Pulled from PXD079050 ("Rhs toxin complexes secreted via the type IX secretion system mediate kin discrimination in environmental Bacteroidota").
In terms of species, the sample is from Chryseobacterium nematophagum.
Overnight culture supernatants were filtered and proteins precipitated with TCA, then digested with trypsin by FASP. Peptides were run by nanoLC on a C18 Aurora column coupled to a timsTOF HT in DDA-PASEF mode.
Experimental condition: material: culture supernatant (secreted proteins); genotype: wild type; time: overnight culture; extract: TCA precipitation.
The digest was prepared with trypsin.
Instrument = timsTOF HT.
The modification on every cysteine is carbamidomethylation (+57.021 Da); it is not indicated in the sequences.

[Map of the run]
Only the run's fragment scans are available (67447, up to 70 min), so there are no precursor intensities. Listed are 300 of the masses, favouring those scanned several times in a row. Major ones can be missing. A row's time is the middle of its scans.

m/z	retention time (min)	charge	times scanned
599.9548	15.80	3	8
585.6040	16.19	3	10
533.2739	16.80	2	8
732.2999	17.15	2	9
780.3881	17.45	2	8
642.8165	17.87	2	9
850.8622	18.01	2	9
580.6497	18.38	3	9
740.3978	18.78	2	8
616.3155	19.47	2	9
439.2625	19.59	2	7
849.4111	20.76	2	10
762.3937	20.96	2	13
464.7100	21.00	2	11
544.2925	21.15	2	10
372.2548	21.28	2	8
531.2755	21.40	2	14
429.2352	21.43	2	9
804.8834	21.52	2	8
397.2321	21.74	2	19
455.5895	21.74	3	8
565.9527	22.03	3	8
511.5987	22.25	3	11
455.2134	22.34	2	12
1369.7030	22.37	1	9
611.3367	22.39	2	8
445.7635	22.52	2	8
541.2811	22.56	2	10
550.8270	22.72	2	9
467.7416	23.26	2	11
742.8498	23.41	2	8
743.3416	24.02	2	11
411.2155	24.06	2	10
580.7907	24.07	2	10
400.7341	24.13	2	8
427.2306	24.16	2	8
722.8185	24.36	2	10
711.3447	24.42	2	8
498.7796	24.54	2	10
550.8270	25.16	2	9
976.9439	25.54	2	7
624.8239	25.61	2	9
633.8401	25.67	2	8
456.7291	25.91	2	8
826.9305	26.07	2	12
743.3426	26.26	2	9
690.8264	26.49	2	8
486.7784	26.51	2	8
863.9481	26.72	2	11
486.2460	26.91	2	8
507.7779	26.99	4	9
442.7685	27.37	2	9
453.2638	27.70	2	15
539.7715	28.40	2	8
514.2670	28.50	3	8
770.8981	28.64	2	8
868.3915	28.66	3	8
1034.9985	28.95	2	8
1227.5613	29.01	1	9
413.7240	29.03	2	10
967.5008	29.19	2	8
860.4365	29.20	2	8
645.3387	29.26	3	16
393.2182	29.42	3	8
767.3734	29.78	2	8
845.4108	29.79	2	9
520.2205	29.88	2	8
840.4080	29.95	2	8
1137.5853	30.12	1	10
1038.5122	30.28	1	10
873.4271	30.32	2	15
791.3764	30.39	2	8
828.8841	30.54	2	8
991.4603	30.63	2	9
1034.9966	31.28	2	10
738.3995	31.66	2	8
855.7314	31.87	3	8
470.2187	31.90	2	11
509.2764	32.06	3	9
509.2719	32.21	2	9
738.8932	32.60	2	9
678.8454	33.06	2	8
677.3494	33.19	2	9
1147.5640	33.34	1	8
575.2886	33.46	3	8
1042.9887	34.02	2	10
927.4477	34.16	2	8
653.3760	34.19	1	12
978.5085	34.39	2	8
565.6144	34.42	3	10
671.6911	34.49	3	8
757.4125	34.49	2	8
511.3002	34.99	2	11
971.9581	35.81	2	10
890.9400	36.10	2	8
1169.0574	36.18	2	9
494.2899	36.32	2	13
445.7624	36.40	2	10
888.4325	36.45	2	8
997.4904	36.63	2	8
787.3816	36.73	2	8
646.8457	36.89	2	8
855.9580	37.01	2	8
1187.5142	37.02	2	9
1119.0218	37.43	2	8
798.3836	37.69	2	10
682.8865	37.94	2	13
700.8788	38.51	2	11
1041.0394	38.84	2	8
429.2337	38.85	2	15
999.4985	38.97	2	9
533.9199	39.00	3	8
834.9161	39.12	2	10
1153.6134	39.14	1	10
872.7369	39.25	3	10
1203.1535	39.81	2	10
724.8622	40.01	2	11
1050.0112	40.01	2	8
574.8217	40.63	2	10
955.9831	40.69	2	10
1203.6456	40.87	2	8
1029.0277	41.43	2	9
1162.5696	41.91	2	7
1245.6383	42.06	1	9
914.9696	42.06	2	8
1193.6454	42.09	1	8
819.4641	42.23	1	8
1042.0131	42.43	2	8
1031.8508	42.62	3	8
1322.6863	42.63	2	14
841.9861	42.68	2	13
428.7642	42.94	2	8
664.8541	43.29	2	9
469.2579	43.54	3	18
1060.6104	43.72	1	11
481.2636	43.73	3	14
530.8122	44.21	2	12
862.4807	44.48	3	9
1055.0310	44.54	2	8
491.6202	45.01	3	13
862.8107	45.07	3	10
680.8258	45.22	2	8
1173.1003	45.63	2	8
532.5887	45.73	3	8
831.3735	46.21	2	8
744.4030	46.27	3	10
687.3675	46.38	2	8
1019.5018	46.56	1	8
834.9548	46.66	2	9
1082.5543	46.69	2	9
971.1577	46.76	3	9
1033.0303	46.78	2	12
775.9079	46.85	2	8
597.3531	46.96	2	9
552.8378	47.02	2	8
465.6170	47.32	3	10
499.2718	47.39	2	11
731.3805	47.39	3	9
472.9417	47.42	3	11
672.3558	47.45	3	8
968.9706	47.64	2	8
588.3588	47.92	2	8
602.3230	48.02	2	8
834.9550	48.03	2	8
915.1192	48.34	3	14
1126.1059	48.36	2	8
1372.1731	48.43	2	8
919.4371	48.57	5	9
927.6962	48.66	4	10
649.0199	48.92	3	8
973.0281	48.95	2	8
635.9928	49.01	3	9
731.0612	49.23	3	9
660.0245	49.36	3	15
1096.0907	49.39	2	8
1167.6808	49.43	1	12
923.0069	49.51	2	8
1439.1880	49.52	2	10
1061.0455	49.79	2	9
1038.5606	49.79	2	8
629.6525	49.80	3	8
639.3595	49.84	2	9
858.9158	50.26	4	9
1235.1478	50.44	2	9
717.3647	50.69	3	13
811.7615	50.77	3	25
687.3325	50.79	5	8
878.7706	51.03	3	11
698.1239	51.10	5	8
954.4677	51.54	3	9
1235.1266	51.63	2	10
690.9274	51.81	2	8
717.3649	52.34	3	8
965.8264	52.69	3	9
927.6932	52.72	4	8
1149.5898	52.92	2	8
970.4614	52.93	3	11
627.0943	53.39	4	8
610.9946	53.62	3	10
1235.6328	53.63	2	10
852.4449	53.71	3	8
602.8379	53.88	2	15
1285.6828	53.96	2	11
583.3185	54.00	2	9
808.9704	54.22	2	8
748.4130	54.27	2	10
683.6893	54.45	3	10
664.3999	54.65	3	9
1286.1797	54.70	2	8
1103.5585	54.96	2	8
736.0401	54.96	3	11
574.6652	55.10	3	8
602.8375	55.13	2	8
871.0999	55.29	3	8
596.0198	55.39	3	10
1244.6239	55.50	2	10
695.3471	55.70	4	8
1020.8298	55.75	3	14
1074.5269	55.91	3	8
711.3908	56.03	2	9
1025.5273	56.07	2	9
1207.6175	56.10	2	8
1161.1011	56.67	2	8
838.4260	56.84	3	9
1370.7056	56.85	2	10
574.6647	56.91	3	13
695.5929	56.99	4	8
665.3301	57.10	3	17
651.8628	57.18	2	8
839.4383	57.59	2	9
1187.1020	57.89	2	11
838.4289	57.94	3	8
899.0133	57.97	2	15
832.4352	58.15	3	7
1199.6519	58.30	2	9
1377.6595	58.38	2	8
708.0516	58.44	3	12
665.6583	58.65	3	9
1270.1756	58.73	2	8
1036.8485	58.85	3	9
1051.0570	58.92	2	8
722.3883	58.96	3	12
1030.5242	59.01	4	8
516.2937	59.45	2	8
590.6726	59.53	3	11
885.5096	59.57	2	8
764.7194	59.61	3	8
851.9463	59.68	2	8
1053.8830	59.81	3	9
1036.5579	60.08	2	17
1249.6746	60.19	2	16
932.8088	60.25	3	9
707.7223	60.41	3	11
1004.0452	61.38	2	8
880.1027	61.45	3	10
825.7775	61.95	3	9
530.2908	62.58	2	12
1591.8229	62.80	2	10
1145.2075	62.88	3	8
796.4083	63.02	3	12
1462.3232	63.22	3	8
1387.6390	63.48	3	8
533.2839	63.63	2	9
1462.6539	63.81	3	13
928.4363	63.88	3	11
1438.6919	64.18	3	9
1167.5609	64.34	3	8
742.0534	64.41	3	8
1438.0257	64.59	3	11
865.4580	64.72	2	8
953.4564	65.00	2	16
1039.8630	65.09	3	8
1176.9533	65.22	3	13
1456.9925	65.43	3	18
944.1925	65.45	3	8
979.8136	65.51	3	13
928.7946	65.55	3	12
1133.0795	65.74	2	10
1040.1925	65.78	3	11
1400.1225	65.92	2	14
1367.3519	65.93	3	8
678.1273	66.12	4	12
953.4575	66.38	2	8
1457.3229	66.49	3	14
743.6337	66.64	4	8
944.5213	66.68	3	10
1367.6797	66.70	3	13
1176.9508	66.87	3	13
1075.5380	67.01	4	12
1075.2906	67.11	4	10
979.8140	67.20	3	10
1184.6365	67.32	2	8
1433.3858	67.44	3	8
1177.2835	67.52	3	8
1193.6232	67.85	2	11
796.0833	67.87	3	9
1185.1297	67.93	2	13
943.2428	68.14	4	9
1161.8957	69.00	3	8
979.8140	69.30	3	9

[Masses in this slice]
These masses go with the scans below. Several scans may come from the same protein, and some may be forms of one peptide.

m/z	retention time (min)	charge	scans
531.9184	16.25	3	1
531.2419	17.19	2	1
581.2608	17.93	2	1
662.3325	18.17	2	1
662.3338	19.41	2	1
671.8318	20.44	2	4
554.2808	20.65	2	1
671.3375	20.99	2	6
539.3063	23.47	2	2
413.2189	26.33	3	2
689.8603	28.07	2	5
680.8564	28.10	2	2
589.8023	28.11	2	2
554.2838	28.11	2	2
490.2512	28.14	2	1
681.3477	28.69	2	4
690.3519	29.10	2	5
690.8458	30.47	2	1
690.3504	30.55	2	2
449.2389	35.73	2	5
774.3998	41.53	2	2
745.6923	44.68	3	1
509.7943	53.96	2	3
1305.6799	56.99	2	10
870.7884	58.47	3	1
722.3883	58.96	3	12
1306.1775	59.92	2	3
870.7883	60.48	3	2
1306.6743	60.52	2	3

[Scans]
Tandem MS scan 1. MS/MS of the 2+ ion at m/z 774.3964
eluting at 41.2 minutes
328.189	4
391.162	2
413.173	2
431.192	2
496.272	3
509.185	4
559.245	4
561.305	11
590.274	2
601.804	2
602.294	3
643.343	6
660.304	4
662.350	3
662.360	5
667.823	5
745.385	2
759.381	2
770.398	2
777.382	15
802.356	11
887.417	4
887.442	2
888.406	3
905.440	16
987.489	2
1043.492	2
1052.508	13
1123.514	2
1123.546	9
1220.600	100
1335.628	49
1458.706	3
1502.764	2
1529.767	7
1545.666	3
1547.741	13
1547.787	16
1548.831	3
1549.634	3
Likeliest peptide: VIDPAFQDTPMSVK
Certainty: 99%
Ion assignments:
- 561.305: y_5
- 662.350: y_6
- 777.382: y_7
- 905.440: y_8
- 1052.508: y_9
- 1123.546: y_10
- 1220.600: y_11
- 1335.628: y_12
- 328.189: b_3
- 496.272: b_5
- 643.343: b_6
- 987.489: b_9
- 759.381: y_7-18
- 887.417: y_8-18
- 888.406: y_8-17
- 601.804: y_11-18^2+
- 602.294: y_11-17^2+
- 1547.787: precursor
- 431.192: internal DPAF
- 660.304: internal PAFQDT
Likely co-fragmented peptide: EFNIQIPDDQAEK/2 at m/z 773.87, with b_3 391.162, y_5 590.274, b_6 745.385, y_7 802.356

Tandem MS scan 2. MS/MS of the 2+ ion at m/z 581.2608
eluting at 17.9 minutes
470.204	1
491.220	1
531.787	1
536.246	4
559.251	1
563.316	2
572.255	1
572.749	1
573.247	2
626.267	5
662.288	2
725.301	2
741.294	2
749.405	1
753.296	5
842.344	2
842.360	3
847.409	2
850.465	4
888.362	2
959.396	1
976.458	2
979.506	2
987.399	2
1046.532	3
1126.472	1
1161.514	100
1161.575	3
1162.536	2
Likeliest peptide: YRTDGCYAR
Certainty: 90%
Ion assignments:
- 626.267: y_5
- 741.294: y_6
- 842.344: y_7
- 536.246: b_4
- 753.296: b_6
- 987.399: b_8
- 725.301: a_6
- 959.396: a_8
- 572.255: precursor-18^2+
- 572.749: precursor-17^2+
- 1161.514: precursor
- 573.247: precursor-17^2+ M+1

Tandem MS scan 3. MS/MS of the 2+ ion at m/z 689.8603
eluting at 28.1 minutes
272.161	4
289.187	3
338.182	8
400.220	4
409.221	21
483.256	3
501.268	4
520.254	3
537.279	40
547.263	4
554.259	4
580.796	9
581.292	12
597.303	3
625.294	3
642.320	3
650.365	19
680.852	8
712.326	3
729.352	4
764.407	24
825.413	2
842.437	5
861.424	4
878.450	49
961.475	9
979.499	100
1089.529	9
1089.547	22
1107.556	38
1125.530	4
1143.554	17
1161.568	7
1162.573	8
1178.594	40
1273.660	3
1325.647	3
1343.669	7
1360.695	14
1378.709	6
Likeliest peptide: SLAQTNNIQAYR
Certainty: 99%
Ion assignments:
- 338.182: y_2
- 409.221: y_3
- 537.279: y_4
- 650.365: y_5
- 764.407: y_6
- 878.450: y_7
- 979.499: y_8
- 1107.556: y_9
- 1178.594: y_10
- 272.161: b_3
- 400.220: b_4
- 501.268: b_5
- 729.352: b_7
- 842.437: b_8
- 520.254: y_4-17
- 861.424: y_7-17
- 1089.547: y_9-18
- 1161.568: y_10-17
- 580.796: y_10-18^2+
- 581.292: y_10-17^2+
- 1273.660: y_11-18
- 483.256: b_5-18
- 597.303: b_6-18
- 712.326: b_7-17
- 825.413: b_8-17
- 680.852: precursor-18^2+
- 1378.709: precursor
- 1162.573: y_10-17 M+1

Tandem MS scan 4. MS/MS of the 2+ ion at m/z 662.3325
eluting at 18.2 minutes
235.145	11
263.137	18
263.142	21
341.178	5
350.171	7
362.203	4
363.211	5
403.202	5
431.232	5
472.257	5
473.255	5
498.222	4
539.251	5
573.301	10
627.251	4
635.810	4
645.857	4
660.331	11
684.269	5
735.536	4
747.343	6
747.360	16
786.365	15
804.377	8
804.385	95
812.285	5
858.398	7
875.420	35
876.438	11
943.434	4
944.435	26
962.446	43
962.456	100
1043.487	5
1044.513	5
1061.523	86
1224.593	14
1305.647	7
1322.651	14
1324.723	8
Likeliest peptide: VYVSAGSSTNQT[Dehydrated]K
Certainty: 80%
Runners-up: VYVSAGSST[Dehydrated]NQTK [5%]
Ion assignments (top candidate):
- 472.257: y_4
- 573.301: y_5
- 660.331: y_6
- 747.360: y_7
- 804.385: y_8
- 875.420: y_9
- 962.456: y_10
- 1061.523: y_11
- 1224.593: y_12
- 263.137: b_2
- 362.203: b_3
- 341.178: y_3-17
- 786.365: y_8-18
- 858.398: y_9-17
- 944.435: y_10-18
- 1044.513: y_11-17
- 431.232: b_4-18
- 235.145: a_2
- 350.171: internal YVS

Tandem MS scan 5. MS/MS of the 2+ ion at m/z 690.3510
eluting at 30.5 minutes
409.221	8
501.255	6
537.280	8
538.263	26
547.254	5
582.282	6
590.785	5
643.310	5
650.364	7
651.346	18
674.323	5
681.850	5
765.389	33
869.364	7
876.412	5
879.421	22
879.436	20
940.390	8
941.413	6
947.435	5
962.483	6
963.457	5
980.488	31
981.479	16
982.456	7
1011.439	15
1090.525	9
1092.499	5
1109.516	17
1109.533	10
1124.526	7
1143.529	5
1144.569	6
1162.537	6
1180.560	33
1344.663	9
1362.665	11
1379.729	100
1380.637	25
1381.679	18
Relative to scan 3, the neutral mass is about 0.98 Da heavier. Recurring here: scan 3's y_3. Shifted by that mass: that scan's y_4 to 538.263, y_5 to 651.346, y_6 to 765.389, y_7 to 879.436, y_8 to 980.488.
Likeliest peptide: SLAQTNNIQ[Deamidated]AYR
Certainty: 70%
Runners-up: SLAQTNN[Deamidated]IQAYR [30%]
Ion assignments (top candidate):
- 409.221: y_3
- 538.263: y_4
- 651.346: y_5
- 765.389: y_6
- 879.436: y_7
- 980.488: y_8
- 962.483: y_8-18
- 963.457: y_8-17
- 1090.525: y_9-18

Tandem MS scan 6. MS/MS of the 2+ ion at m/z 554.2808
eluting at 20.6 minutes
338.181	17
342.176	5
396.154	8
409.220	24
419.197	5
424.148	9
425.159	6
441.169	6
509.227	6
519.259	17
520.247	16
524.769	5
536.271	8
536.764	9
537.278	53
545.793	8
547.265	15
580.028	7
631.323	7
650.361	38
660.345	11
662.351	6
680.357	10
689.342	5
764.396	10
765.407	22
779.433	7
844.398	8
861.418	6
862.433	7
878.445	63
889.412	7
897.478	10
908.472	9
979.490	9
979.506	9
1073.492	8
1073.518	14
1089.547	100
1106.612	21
Against scan 3, the neutral mass is about 271.16 Da lighter. Shared peaks include scan 3's y_2, y_3, y_4, y_5, y_6, y_7 and y_8.
Likeliest peptide: QTNNIQAYR
Certainty: 99%
Ion assignments:
- 338.181: y_2
- 409.220: y_3
- 537.278: y_4
- 650.361: y_5
- 764.396: y_6
- 878.445: y_7
- 979.490: y_8
- 520.247: y_4-17
- 861.418: y_7-17
- 441.169: b_4-17
- 342.176: internal NNI

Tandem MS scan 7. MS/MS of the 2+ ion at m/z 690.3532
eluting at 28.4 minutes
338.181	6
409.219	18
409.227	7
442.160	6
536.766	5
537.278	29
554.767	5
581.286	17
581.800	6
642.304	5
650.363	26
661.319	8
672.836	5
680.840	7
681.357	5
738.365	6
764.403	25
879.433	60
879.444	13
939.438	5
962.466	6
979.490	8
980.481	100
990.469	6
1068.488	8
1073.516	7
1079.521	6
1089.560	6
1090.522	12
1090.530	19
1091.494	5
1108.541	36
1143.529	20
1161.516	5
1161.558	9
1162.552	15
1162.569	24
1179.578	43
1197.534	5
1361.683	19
Compared with scan 3, this peptide measures about 0.99 Da heavier. The peaks in common include scan 3's y_2, y_3, y_4, y_5 and y_6. Shifted by that mass: scan 3's y_7 to 879.433, y_8 to 980.481, y_9 to 1108.541, y_10 to 1179.578.
Likeliest peptide: SLAQTN[Deamidated]NIQAYR
Certainty: 98%
Ion assignments:
- 338.181: y_2
- 409.219: y_3
- 537.278: y_4
- 650.363: y_5
- 764.403: y_6
- 879.433: y_7
- 980.481: y_8
- 1108.541: y_9
- 554.767: y_9^2+
- 1179.578: y_10
- 962.466: y_8-18
- 1090.530: y_9-18
- 1161.558: y_10-18
- 1162.552: y_10-17
- 581.286: y_10-18^2+

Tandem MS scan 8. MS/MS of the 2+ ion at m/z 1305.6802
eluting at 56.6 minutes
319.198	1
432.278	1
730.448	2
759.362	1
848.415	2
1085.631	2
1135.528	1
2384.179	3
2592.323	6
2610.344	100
Likeliest peptide: LIGENSYAATDSGFVNLQNALIATK
Certainty: 90%
Ion assignments:
- 319.198: y_3
- 432.278: y_4
- 730.448: y_7
- 1085.631: y_10
- 2384.179: y_23
- 848.415: b_8
- 1135.528: b_11
- 759.362: b_7-18
- 2610.344: precursor

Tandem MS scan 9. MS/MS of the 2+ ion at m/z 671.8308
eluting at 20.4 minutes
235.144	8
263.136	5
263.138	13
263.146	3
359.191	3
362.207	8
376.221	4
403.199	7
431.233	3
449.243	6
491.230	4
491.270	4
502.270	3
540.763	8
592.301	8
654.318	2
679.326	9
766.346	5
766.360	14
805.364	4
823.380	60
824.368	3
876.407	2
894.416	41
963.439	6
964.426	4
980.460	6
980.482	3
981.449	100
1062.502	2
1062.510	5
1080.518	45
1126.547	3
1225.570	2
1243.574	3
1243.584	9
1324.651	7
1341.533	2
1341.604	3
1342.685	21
Likeliest peptide: VYVSAGSSTN[Deamidated]QTK
Certainty: 90%
Runners-up: VYVSAGSSTNQ[Deamidated]TK [5%]
Ion assignments (top candidate):
- 376.221: y_3
- 592.301: y_5
- 679.326: y_6
- 766.360: y_7
- 823.380: y_8
- 894.416: y_9
- 981.449: y_10
- 491.230: y_10^2+
- 1080.518: y_11
- 540.763: y_11^2+
- 1243.584: y_12
- 263.138: b_2
- 362.207: b_3
- 449.243: b_4
- 359.191: y_3-17
- 805.364: y_8-18
- 876.407: y_9-18
- 963.439: y_10-18
- 964.426: y_10-17
- 1062.510: y_11-18
- 1225.570: y_12-18
- 431.233: b_4-18
- 502.270: b_5-18
- 235.144: a_2

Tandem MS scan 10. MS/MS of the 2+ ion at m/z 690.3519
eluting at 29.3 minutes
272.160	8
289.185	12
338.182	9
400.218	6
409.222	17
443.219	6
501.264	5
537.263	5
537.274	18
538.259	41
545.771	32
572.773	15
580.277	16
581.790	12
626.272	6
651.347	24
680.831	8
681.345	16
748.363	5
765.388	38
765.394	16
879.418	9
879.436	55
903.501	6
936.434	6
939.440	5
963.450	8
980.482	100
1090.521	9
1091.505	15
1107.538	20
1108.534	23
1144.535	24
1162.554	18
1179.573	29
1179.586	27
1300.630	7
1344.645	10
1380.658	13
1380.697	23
The same precursor as scan 7. A modification may sit on another residue here, which would move the fragments between the two sites. The peaks in common include that scan's y_2, y_3, y_7, y_8, y_9 and y_10.
Likeliest peptide: SLAQTNNIQ[Deamidated]AYR
Certainty: 98%
Ion assignments:
- 338.182: y_2
- 409.222: y_3
- 538.259: y_4
- 651.347: y_5
- 765.388: y_6
- 879.436: y_7
- 980.482: y_8
- 1108.534: y_9
- 1179.573: y_10
- 272.160: b_3
- 400.218: b_4
- 501.264: b_5
- 748.363: y_6-17
- 963.450: y_8-17
- 1090.521: y_9-18
- 1091.505: y_9-17
- 545.771: y_9-18^2+
- 1162.554: y_10-17
- 681.345: precursor-18^2+

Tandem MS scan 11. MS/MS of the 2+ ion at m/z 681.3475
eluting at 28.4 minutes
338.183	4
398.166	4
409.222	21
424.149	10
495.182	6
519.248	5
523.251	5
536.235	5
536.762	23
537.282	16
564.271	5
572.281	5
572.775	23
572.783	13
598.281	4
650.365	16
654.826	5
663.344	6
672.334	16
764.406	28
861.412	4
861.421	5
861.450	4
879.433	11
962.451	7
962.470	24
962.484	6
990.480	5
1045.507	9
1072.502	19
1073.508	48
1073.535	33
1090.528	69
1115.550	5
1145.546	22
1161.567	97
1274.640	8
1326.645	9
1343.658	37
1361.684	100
Compared with scan 3, this peptide measures about 17.03 Da lighter. Shared peaks include scan 3's y_2, y_3, y_4, y_5 and y_6. Shifted by that mass: that scan's y_7 to 861.421, y_8 to 962.470, y_9 to 1090.528, y_10 to 1161.567.
Likeliest peptide: SLAQTN[Ammonia-loss]NIQAYR
Certainty: 70%
Ion assignments:
- 338.183: y_2
- 409.222: y_3
- 537.282: y_4
- 650.365: y_5
- 764.406: y_6
- 861.421: y_7
- 962.470: y_8
- 1090.528: y_9
- 1161.567: y_10
- 1274.640: y_11
- 598.281: b_6
- 1073.508: y_9-17
- 536.762: y_9-18^2+
- 572.281: y_10-18^2+
- 572.775: y_10-17^2+
- 672.334: precursor-18^2+
- 1361.684: precursor
- 398.166: internal AQTN[Ammonia-loss]

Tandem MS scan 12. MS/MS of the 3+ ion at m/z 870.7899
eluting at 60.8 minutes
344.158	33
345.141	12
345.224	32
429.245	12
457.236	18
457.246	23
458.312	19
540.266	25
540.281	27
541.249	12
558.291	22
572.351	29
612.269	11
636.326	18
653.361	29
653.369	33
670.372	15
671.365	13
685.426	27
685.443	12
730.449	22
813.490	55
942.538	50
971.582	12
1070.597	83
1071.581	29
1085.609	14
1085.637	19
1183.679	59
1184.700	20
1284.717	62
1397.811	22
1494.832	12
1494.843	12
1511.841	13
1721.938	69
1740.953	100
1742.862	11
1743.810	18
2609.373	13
Likeliest peptide: LIGENSYAATDSGFVNLQNALIATK
Certainty: 60%
Ion assignments:
- 730.449: y_7
- 971.582: y_9
- 1085.637: y_10
- 1184.700: y_11
Likely co-fragmented peptide: TQNLTIQEQLNIGIR/2 at m/z 870.98, with b_3 344.158, y_3 345.224, y_4 458.312, b_5 558.291, y_5 572.351, y_7 813.490, y_8 942.538, y_9 1070.597, y_10 1183.679, y_12 1397.811

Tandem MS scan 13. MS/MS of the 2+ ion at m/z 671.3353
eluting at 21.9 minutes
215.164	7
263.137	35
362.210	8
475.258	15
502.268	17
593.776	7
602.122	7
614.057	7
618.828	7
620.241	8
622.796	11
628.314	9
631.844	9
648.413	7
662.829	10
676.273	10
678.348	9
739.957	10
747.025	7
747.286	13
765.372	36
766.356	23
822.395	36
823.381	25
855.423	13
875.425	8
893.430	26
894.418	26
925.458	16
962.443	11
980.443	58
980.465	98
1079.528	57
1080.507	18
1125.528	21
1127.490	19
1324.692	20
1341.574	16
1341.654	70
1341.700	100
Against scan 9, this peptide measures about 0.99 Da lighter. The peaks in common include that scan's b_2 and b_3. Moved by the same mass: that scan's y_6 to 678.348, y_7 to 765.372, y_8 to 822.395, y_9 to 893.430, y_10 to 980.465.
Likeliest peptide: VYVSAGSSTNQTK
Certainty: 99%
Ion assignments:
- 678.348: y_6
- 765.372: y_7
- 822.395: y_8
- 893.430: y_9
- 980.465: y_10
- 1079.528: y_11
- 263.137: b_2
- 362.210: b_3
- 875.425: y_9-18
- 962.443: y_10-18
- 502.268: b_5-18
- 662.829: precursor-17^2+

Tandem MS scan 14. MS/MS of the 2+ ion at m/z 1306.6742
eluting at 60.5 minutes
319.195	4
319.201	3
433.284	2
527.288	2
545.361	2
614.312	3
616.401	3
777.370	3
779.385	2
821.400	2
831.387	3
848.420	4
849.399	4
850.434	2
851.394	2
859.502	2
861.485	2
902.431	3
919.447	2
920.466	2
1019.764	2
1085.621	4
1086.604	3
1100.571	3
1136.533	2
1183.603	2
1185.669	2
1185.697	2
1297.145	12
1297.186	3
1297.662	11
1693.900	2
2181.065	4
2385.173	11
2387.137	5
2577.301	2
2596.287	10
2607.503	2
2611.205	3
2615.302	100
Likeliest peptide: LIGENSYAATDSGFVNLQ[Deamidated]NALIATK with an M+1 precursor
Certainty: 90%
Ion assignments:
- 319.195: y_3
- 545.361: y_5
- 616.401: y_6
- 859.502: y_8
- 1086.604: y_10
- 1185.697: y_11
- 2385.173: y_23
- 527.288: b_5
- 614.312: b_6
- 777.370: b_7
- 848.420: b_8
- 919.447: b_9
- 2181.065: y_21-18
- 831.387: b_8-17
- 902.431: b_9-17
- 1297.145: precursor-18^2+
- 1297.662: precursor-17^2+

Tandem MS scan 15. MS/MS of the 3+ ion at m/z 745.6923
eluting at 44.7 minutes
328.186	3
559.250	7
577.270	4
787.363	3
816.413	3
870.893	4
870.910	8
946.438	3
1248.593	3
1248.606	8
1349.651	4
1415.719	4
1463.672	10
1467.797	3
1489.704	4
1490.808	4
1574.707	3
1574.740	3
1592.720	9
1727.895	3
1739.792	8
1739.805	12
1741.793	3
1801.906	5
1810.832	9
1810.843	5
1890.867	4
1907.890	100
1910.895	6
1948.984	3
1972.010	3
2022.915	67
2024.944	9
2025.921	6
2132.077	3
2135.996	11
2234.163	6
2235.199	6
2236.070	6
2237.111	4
Relative to scan 1, the neutral mass is about 687.28 Da heavier. Shared peaks include scan 1's b_3. Shifted by that mass: that scan's y_5 to 1248.593 (y_10 here), y_6 to 1349.651 (y_11 here), y_8 to 1592.720 (y_13 here), y_9 to 1739.792 (y_14 here), y_10 to 1810.832 (y_15 here).
Likeliest peptide: VIDPAFQDTPMSVKEWEDK
Certainty: 99%
Ion assignments:
- 1248.593: y_10
- 1349.651: y_11
- 1592.720: y_13
- 1739.792: y_14
- 1810.832: y_15
- 1907.890: y_16
- 2022.915: y_17
- 2135.996: y_18
- 328.186: b_3
- 559.250: y_4-18
- 1574.707: y_13-18
- 1890.867: y_16-17

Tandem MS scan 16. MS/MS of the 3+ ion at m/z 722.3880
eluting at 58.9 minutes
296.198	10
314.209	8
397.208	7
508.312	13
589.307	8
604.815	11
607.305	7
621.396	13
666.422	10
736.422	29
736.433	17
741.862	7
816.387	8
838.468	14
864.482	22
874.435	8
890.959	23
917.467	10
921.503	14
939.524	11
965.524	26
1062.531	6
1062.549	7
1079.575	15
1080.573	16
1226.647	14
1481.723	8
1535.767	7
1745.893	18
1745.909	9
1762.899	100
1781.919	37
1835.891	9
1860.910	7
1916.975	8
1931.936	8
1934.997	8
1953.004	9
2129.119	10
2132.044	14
Likeliest peptide: no reliable match
Several fragments fit a peptide of similar m/z: LVTAPLANGTFNTQDLTLFK/3 at m/z 722.06, with b_3 314.209, y_4 508.312, y_5 621.396, b_7 666.422, y_6 736.422, y_7 864.482, y_8 965.524, y_9 1079.575, y_10 1226.647

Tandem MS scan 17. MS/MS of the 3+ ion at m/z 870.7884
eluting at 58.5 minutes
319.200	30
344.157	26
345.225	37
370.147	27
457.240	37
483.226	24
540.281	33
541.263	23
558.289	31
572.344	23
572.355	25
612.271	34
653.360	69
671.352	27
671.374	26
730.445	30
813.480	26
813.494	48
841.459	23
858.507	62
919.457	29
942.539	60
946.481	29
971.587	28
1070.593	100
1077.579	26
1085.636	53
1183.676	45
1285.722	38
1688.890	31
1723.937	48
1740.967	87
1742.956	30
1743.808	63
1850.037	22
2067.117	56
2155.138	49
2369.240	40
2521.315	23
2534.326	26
Same neutral mass as scan 8, at another charge, but 2 min later. The peaks in common include scan 8's y_3, y_7 and y_10.
Likeliest peptide: LIGENSYAATDSGFVNLQNALIATK
Certainty: 90%
Ion assignments:
- 319.200: y_3
- 730.445: y_7
- 858.507: y_8
- 971.587: y_9
- 1085.636: y_10
- 919.457: b_9
Likely co-fragmented peptide: TQNLTIQEQLNIGIR/2 at m/z 870.98, with b_3 344.157, y_3 345.225, b_4 457.240, b_5 558.289, y_5 572.355, b_6 671.374, y_7 813.494, y_8 942.539, y_9 1070.593

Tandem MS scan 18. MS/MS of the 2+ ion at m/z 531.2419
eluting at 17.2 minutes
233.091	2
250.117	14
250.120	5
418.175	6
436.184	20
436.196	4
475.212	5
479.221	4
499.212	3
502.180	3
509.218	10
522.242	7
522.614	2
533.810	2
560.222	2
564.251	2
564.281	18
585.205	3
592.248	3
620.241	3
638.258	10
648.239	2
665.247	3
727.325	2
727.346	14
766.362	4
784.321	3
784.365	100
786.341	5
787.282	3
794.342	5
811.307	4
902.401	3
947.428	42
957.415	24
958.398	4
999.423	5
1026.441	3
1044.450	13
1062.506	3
Likeliest peptide: NYGYKCEK
Certainty: 99%
Ion assignments:
- 436.184: y_3
- 564.281: y_4
- 727.346: y_5
- 784.365: y_6
- 947.428: y_7
- 418.175: y_3-18
- 766.362: y_6-18
- 250.120: a_2
- 509.218: internal GYKC

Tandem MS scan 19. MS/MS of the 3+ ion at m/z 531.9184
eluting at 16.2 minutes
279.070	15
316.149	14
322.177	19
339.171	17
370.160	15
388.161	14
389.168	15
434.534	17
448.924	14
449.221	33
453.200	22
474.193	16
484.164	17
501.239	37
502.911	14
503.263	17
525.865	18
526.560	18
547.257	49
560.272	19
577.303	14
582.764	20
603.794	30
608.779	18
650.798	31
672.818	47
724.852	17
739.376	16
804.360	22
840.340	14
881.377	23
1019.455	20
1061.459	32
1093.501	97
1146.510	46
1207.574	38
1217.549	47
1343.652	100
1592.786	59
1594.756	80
Likeliest peptide: SYHLHNEHQATEK
Certainty: 99%
Ion assignments:
- 1093.501: y_9
- 547.257: y_9^2+
- 603.794: y_10^2+
- 1343.652: y_11
- 502.911: y_12^3+
- 388.161: b_3
- 501.239: b_4
- 881.377: b_7
- 1146.510: b_9
- 1217.549: b_10
- 650.798: b_11-18^2+

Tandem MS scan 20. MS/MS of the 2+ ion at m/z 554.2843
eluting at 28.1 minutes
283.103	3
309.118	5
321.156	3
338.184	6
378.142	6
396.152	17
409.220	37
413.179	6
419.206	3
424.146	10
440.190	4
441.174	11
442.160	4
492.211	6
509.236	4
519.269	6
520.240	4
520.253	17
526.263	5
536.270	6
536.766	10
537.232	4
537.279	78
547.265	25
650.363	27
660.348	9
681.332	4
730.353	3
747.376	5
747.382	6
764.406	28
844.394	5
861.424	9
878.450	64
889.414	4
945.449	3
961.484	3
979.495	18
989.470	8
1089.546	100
Same precursor as scan 6, but 7 min later. The peaks in common include that scan's y_2, y_3, y_4, y_5, y_6, y_7 and y_8.
Likeliest peptide: QTNNIQAYR
Certainty: 99%
Ion assignments:
- 338.184: y_2
- 409.220: y_3
- 537.279: y_4
- 650.363: y_5
- 764.406: y_6
- 878.450: y_7
- 979.495: y_8
- 321.156: y_2-17
- 519.269: y_4-18
- 520.253: y_4-17
- 747.376: y_6-17
- 861.424: y_7-17
- 961.484: y_8-18
- 440.190: b_4-18
- 441.174: b_4-17
- 681.332: b_6-18

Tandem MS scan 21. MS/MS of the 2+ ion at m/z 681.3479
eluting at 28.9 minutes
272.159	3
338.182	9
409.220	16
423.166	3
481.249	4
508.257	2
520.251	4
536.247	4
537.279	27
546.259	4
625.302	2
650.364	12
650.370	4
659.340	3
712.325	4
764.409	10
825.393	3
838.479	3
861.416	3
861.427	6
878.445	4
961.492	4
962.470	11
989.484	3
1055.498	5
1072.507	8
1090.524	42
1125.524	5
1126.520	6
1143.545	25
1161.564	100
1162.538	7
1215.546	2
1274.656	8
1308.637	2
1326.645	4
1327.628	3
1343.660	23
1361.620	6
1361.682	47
Against scan 3, the neutral mass is about 17.02 Da lighter. Shared peaks include that scan's b_3, y_2, y_3, y_4, y_5, y_6 and y_7. Shifted by that mass: that scan's b_7 to 712.325, y_9 to 1090.524, y_10 to 1161.564.
Likeliest peptide: SLAQ[Ammonia-loss]TNNIQAYR
Certainty: 70%
Ion assignments:
- 338.182: y_2
- 409.220: y_3
- 537.279: y_4
- 650.364: y_5
- 764.409: y_6
- 878.445: y_7
- 1090.524: y_9
- 1161.564: y_10
- 1274.656: y_11
- 272.159: b_3
- 712.325: b_7
- 520.251: y_4-17
- 861.416: y_7-17
- 961.492: y_8-18
- 962.470: y_8-17
- 481.249: y_8-18^2+
- 1072.507: y_9-18
- 1143.545: y_10-18
- 1361.682: precursor

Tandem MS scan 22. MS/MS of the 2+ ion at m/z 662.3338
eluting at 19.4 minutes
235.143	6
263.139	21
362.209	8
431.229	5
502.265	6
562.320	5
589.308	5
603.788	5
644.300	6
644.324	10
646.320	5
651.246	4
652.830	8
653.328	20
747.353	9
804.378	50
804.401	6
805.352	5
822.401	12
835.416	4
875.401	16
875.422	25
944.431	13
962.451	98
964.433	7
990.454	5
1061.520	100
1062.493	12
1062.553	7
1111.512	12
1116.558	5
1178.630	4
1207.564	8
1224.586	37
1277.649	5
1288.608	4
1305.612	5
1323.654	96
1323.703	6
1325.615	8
Likeliest peptide: VYVSAGSST[Dehydrated]NQTK
Certainty: 30%
Runners-up: VYVSAGSSTNQT[Dehydrated]K [30%]; VYVSAGS[Dehydrated]STNQTK [15%]; VYVSAGSS[Dehydrated]TNQTK [15%]
Ion assignments (top candidate):
- 747.353: y_7
- 804.378: y_8
- 875.422: y_9
- 962.451: y_10
- 1061.520: y_11
- 1224.586: y_12
- 263.139: b_2
- 362.209: b_3
- 944.431: y_10-18
- 1207.564: y_12-17
- 603.788: y_12-18^2+
- 431.229: b_4-18
- 502.265: b_5-18
- 646.320: b_7-18
- 235.143: a_2
- 653.328: precursor-18^2+
- 1323.654: precursor

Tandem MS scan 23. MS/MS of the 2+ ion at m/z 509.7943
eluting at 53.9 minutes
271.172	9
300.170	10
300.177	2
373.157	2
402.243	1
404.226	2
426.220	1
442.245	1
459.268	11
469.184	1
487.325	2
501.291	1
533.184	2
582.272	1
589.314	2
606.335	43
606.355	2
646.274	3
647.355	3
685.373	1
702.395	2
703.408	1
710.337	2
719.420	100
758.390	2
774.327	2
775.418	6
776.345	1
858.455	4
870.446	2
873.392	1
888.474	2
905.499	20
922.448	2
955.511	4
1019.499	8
Likeliest peptide: IWLFGNLR
Certainty: 99%
Ion assignments:
- 402.243: y_3
- 459.268: y_4
- 606.335: y_5
- 719.420: y_6
- 905.499: y_7
- 300.170: b_2
- 442.245: y_4-17
- 589.314: y_5-17
- 702.395: y_6-17
- 888.474: y_7-17

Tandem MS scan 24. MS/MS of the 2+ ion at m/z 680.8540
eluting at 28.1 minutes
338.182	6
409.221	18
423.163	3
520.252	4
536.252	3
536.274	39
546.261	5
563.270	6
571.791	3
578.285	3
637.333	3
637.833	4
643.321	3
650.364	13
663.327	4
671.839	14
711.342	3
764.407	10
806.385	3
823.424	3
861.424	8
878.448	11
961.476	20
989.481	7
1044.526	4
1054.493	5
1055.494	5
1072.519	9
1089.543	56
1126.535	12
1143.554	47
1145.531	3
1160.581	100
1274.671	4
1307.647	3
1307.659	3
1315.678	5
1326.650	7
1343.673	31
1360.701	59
Against scan 3, the neutral mass is about 18.01 Da lighter. Shared peaks include scan 3's y_2, y_3, y_5, y_6 and y_7. Moved by the same mass: scan 3's b_7 to 711.342, y_8 to 961.476, y_9 to 1089.543, y_10 to 1160.581.
Likeliest peptide: SLAQT[Dehydrated]NNIQAYR
Certainty: 90%
Ion assignments:
- 338.182: y_2
- 409.221: y_3
- 650.364: y_5
- 764.407: y_6
- 878.448: y_7
- 961.476: y_8
- 1089.543: y_9
- 1160.581: y_10
- 637.333: y_11^2+
- 711.342: b_7
- 520.252: y_4-17
- 861.424: y_7-17
- 1072.519: y_9-17
- 536.274: y_9-18^2+
- 1143.554: y_10-17
- 571.791: y_10-18^2+
- 1360.701: precursor
- 637.833: y_11^2+ M+1

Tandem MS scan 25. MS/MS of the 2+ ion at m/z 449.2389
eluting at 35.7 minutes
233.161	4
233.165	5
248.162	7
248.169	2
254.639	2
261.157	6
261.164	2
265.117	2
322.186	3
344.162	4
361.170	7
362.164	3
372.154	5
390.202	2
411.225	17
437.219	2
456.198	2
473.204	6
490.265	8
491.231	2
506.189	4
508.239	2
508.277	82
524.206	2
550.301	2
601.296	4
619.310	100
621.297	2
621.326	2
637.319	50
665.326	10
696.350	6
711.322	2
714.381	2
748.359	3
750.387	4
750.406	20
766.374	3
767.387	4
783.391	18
Likeliest peptide: not identified

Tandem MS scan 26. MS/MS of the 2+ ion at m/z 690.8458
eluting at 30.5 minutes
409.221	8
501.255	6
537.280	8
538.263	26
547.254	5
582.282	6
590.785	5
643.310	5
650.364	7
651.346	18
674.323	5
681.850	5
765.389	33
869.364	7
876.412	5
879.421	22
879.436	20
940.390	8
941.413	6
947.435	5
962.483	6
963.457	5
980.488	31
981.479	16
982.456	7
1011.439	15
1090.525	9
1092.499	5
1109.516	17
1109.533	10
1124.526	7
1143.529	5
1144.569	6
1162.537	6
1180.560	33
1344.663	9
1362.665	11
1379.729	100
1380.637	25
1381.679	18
Relative to scan 7, this peptide measures about 0.99 Da heavier. Shared peaks include scan 7's y_3, y_7 and y_8. Shifted by that mass: that scan's y_4 to 538.263, y_5 to 651.346, y_6 to 765.389, y_9 to 1109.516, y_10 to 1180.560.
Likeliest peptide: SLAQ[Deamidated]TNNIQ[Deamidated]AYR
Certainty: 80%
Runners-up: SLAQ[Deamidated]TNN[Deamidated]IQAYR [15%]
Ion assignments (top candidate):
- 409.221: y_3
- 538.263: y_4
- 651.346: y_5
- 765.389: y_6
- 879.436: y_7
- 980.488: y_8
- 1109.516: y_9
- 1180.560: y_10
- 590.785: y_10^2+
- 963.457: y_8-17
- 1092.499: y_9-17
- 1162.537: y_10-18

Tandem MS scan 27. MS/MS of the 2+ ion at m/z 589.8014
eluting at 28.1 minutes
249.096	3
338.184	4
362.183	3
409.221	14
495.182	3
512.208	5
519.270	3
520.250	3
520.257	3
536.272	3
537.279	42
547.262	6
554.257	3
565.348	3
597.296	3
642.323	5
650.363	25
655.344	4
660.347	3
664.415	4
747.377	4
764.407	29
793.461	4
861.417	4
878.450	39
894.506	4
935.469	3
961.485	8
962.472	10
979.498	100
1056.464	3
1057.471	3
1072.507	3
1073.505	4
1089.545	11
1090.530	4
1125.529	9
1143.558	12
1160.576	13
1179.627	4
Against scan 20, this peptide measures about 71.03 Da heavier. Recurring here: scan 20's y_2, y_3, y_4, y_5, y_6, y_7 and y_8.
Likeliest peptide: AQTNNIQAYR
Certainty: 99%
Ion assignments:
- 338.184: y_2
- 409.221: y_3
- 537.279: y_4
- 650.363: y_5
- 764.407: y_6
- 878.450: y_7
- 979.498: y_8
- 642.323: b_6
- 519.270: y_4-18
- 520.250: y_4-17
- 747.377: y_6-17
- 861.417: y_7-17
- 961.485: y_8-18
- 962.472: y_8-17
- 1089.545: y_9-18
- 1090.530: y_9-17
- 512.208: b_5-17

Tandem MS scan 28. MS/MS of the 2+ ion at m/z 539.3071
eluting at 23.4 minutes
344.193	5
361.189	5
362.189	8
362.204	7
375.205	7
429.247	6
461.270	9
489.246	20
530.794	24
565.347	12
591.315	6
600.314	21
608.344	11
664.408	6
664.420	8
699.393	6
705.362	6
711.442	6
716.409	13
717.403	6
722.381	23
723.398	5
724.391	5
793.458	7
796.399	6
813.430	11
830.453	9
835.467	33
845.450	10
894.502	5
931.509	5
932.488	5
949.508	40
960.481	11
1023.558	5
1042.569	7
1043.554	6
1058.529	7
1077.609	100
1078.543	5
Likeliest peptide: KNINNYLAK
Certainty: 95%
Ion assignments:
- 608.344: y_5
- 722.381: y_6
- 835.467: y_7
- 949.508: y_8
- 591.315: y_5-17
- 705.362: y_6-17
- 932.488: y_8-17
- 530.794: precursor-17^2+
- 1077.609: precursor

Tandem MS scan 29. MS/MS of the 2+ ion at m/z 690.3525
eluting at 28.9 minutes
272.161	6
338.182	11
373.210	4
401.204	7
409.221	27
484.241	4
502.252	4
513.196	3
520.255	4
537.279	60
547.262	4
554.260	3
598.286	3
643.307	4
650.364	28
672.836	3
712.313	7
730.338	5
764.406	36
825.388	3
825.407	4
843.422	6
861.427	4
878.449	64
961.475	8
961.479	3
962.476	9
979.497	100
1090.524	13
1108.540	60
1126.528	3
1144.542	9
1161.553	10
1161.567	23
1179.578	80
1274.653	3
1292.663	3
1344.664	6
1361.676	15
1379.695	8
Same precursor as scan 10 and at about the same time. A modification may sit on another residue here, which would move the fragments between the two sites. Shared peaks include scan 10's b_3, y_2, y_3, y_9 and y_10.
Likeliest peptide: SLAQ[Deamidated]TNNIQAYR
Certainty: 99%
Ion assignments:
- 338.182: y_2
- 409.221: y_3
- 537.279: y_4
- 650.364: y_5
- 764.406: y_6
- 878.449: y_7
- 979.497: y_8
- 1108.540: y_9
- 1179.578: y_10
- 1292.663: y_11
- 272.161: b_3
- 401.204: b_4
- 502.252: b_5
- 730.338: b_7
- 843.422: b_8
- 520.255: y_4-17
- 861.427: y_7-17
- 961.479: y_8-18
- 962.476: y_8-17
- 1090.524: y_9-18
- 1161.567: y_10-18
- 1274.653: y_11-18
- 484.241: b_5-18
- 598.286: b_6-18
- 825.407: b_8-18
- 373.210: a_4
- 1379.695: precursor

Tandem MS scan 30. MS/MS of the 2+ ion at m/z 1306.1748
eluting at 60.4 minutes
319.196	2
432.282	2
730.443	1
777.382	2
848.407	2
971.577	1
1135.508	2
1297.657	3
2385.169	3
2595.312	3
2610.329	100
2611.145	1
Likeliest peptide: LIGENSYAATDSGFVN[Deamidated]LQNALIATK
Certainty: 50%
Runners-up: LIGENSYAATDSGFVNLQNALIATK with an M+1 precursor [30%]
Ion assignments (top candidate):
- 319.196: y_3
- 432.282: y_4
- 730.443: y_7
- 971.577: y_9
- 2385.169: y_23
- 777.382: b_7
- 848.407: b_8
- 1135.508: b_11
- 1297.657: precursor-17^2+

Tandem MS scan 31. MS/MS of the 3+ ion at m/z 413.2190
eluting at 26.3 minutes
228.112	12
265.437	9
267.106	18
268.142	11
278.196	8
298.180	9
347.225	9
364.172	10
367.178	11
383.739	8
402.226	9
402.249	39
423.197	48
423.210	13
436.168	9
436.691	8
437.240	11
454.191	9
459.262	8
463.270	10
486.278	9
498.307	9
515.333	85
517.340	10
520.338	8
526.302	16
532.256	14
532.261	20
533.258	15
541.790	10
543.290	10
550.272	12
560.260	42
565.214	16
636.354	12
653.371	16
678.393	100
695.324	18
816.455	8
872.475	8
Likeliest peptide: none found

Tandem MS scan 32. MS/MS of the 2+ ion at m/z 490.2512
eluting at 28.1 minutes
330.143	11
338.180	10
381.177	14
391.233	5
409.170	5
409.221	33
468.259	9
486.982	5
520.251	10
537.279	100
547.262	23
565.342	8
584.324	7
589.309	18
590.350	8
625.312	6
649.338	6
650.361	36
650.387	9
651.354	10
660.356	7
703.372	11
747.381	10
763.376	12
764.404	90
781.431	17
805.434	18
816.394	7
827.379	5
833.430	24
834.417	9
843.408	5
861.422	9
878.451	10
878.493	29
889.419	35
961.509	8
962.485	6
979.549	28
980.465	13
Against scan 6, the neutral mass is about 128.06 Da lighter. The peaks in common include scan 6's y_2, y_3, y_4, y_5, y_6 and y_7.
Likeliest peptide: TNNIQAYR
Certainty: 99%
Ion assignments:
- 338.180: y_2
- 409.221: y_3
- 537.279: y_4
- 650.361: y_5
- 764.404: y_6
- 878.451: y_7
- 330.143: b_3
- 520.251: y_4-17
- 747.381: y_6-17
- 861.422: y_7-17

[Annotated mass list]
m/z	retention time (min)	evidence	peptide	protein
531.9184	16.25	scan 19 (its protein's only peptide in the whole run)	SYHLHNEHQATEK	rsmI (rests on one peptide)
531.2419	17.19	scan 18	NYGYKCEK	Protein glutaminase domain-containing protein (A0A3M7TDC2)
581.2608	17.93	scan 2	YRTDGCYAR	Protein glutaminase domain-containing protein (A0A3M7TDC2)
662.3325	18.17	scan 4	VYVSAGSSTNQT[Dehydrated]K (site uncertain)	Uncharacterized protein (A0A3M7LFK6)
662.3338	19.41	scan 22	VYVSAGSST[Dehydrated]NQTK (site uncertain)	Uncharacterized protein (A0A3M7LFK6)
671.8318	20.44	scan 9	VYVSAGSSTN[Deamidated]QTK (site uncertain)	Uncharacterized protein (A0A3M7LFK6)
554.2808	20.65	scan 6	QTNNIQAYR	Uncharacterized protein (A0A3M7LFK6)
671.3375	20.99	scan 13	VYVSAGSSTNQTK	Uncharacterized protein (A0A3M7LFK6)
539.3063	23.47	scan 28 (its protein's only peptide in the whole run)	KNINNYLAK	Crp/Fnr family transcriptional regulator (A0A3M7TGL6) (rests on one peptide)
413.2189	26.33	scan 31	unlabelled	-
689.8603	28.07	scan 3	SLAQTNNIQAYR	Uncharacterized protein (A0A3M7LFK6)
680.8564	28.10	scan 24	SLAQT[Dehydrated]NNIQAYR	Uncharacterized protein (A0A3M7LFK6)
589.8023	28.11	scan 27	AQTNNIQAYR	Uncharacterized protein (A0A3M7LFK6)
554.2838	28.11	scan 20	QTNNIQAYR	Uncharacterized protein (A0A3M7LFK6)
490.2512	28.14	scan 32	TNNIQAYR	Uncharacterized protein (A0A3M7LFK6)
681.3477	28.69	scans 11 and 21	SLAQTN[Ammonia-loss]NIQAYR (uncertain)	Uncharacterized protein (A0A3M7LFK6), if the peptide is right
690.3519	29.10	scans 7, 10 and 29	SLAQ[Deamidated]TNNIQAYR	Uncharacterized protein (A0A3M7LFK6)
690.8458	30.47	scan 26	SLAQ[Deamidated]TNNIQ[Deamidated]AYR (site uncertain)	Uncharacterized protein (A0A3M7LFK6)
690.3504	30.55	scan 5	SLAQTNNIQ[Deamidated]AYR (site uncertain)	Uncharacterized protein (A0A3M7LFK6)
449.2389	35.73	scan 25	unlabelled	-
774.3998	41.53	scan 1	VIDPAFQDTPMSVK	Protein glutaminase domain-containing protein (A0A3M7TDC2)
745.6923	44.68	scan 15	VIDPAFQDTPMSVKEWEDK	Protein glutaminase domain-containing protein (A0A3M7TDC2)
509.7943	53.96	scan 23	IWLFGNLR	Protein glutaminase domain-containing protein (A0A3M7TDC2)
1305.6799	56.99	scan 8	LIGENSYAATDSGFVNLQNALIATK	Uncharacterized protein (A0A3M7LFK6)
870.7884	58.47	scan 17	LIGENSYAATDSGFVNLQNALIATK	Uncharacterized protein (A0A3M7LFK6)
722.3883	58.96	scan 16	unlabelled	-
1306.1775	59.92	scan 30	LIGENSYAATDSGFVN[Deamidated]LQNALIATK (only a guess)	Uncharacterized protein (A0A3M7LFK6), if the peptide is right
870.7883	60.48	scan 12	LIGENSYAATDSGFVNLQNALIATK (uncertain)	Uncharacterized protein (A0A3M7LFK6), if the peptide is right
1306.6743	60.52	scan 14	LIGENSYAATDSGFVNLQ[Deamidated]NALIATK with an M+1 precursor	Uncharacterized protein (A0A3M7LFK6)

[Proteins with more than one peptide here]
- Scans 1, 2, 15, 18 and 23: 5 peptides of Protein glutaminase domain-containing protein (D1631_06395, A0A3M7TDC2). These scans cover residues 179-187, 197-212 and 239-257 of its 318 residues.
- Scans 3, 4, 5, 6, 7, 8, 9, 10, 13, 14, 17, 20, 22, 24, 26, 27, 29 and 32: 6 peptides of Uncharacterized protein (D1632_05015, A0A3M7LFK6). These scans cover residues 460-472 and 478-514 of its 657 residues. Scans 11, 12, 21 and 30 may belong here too.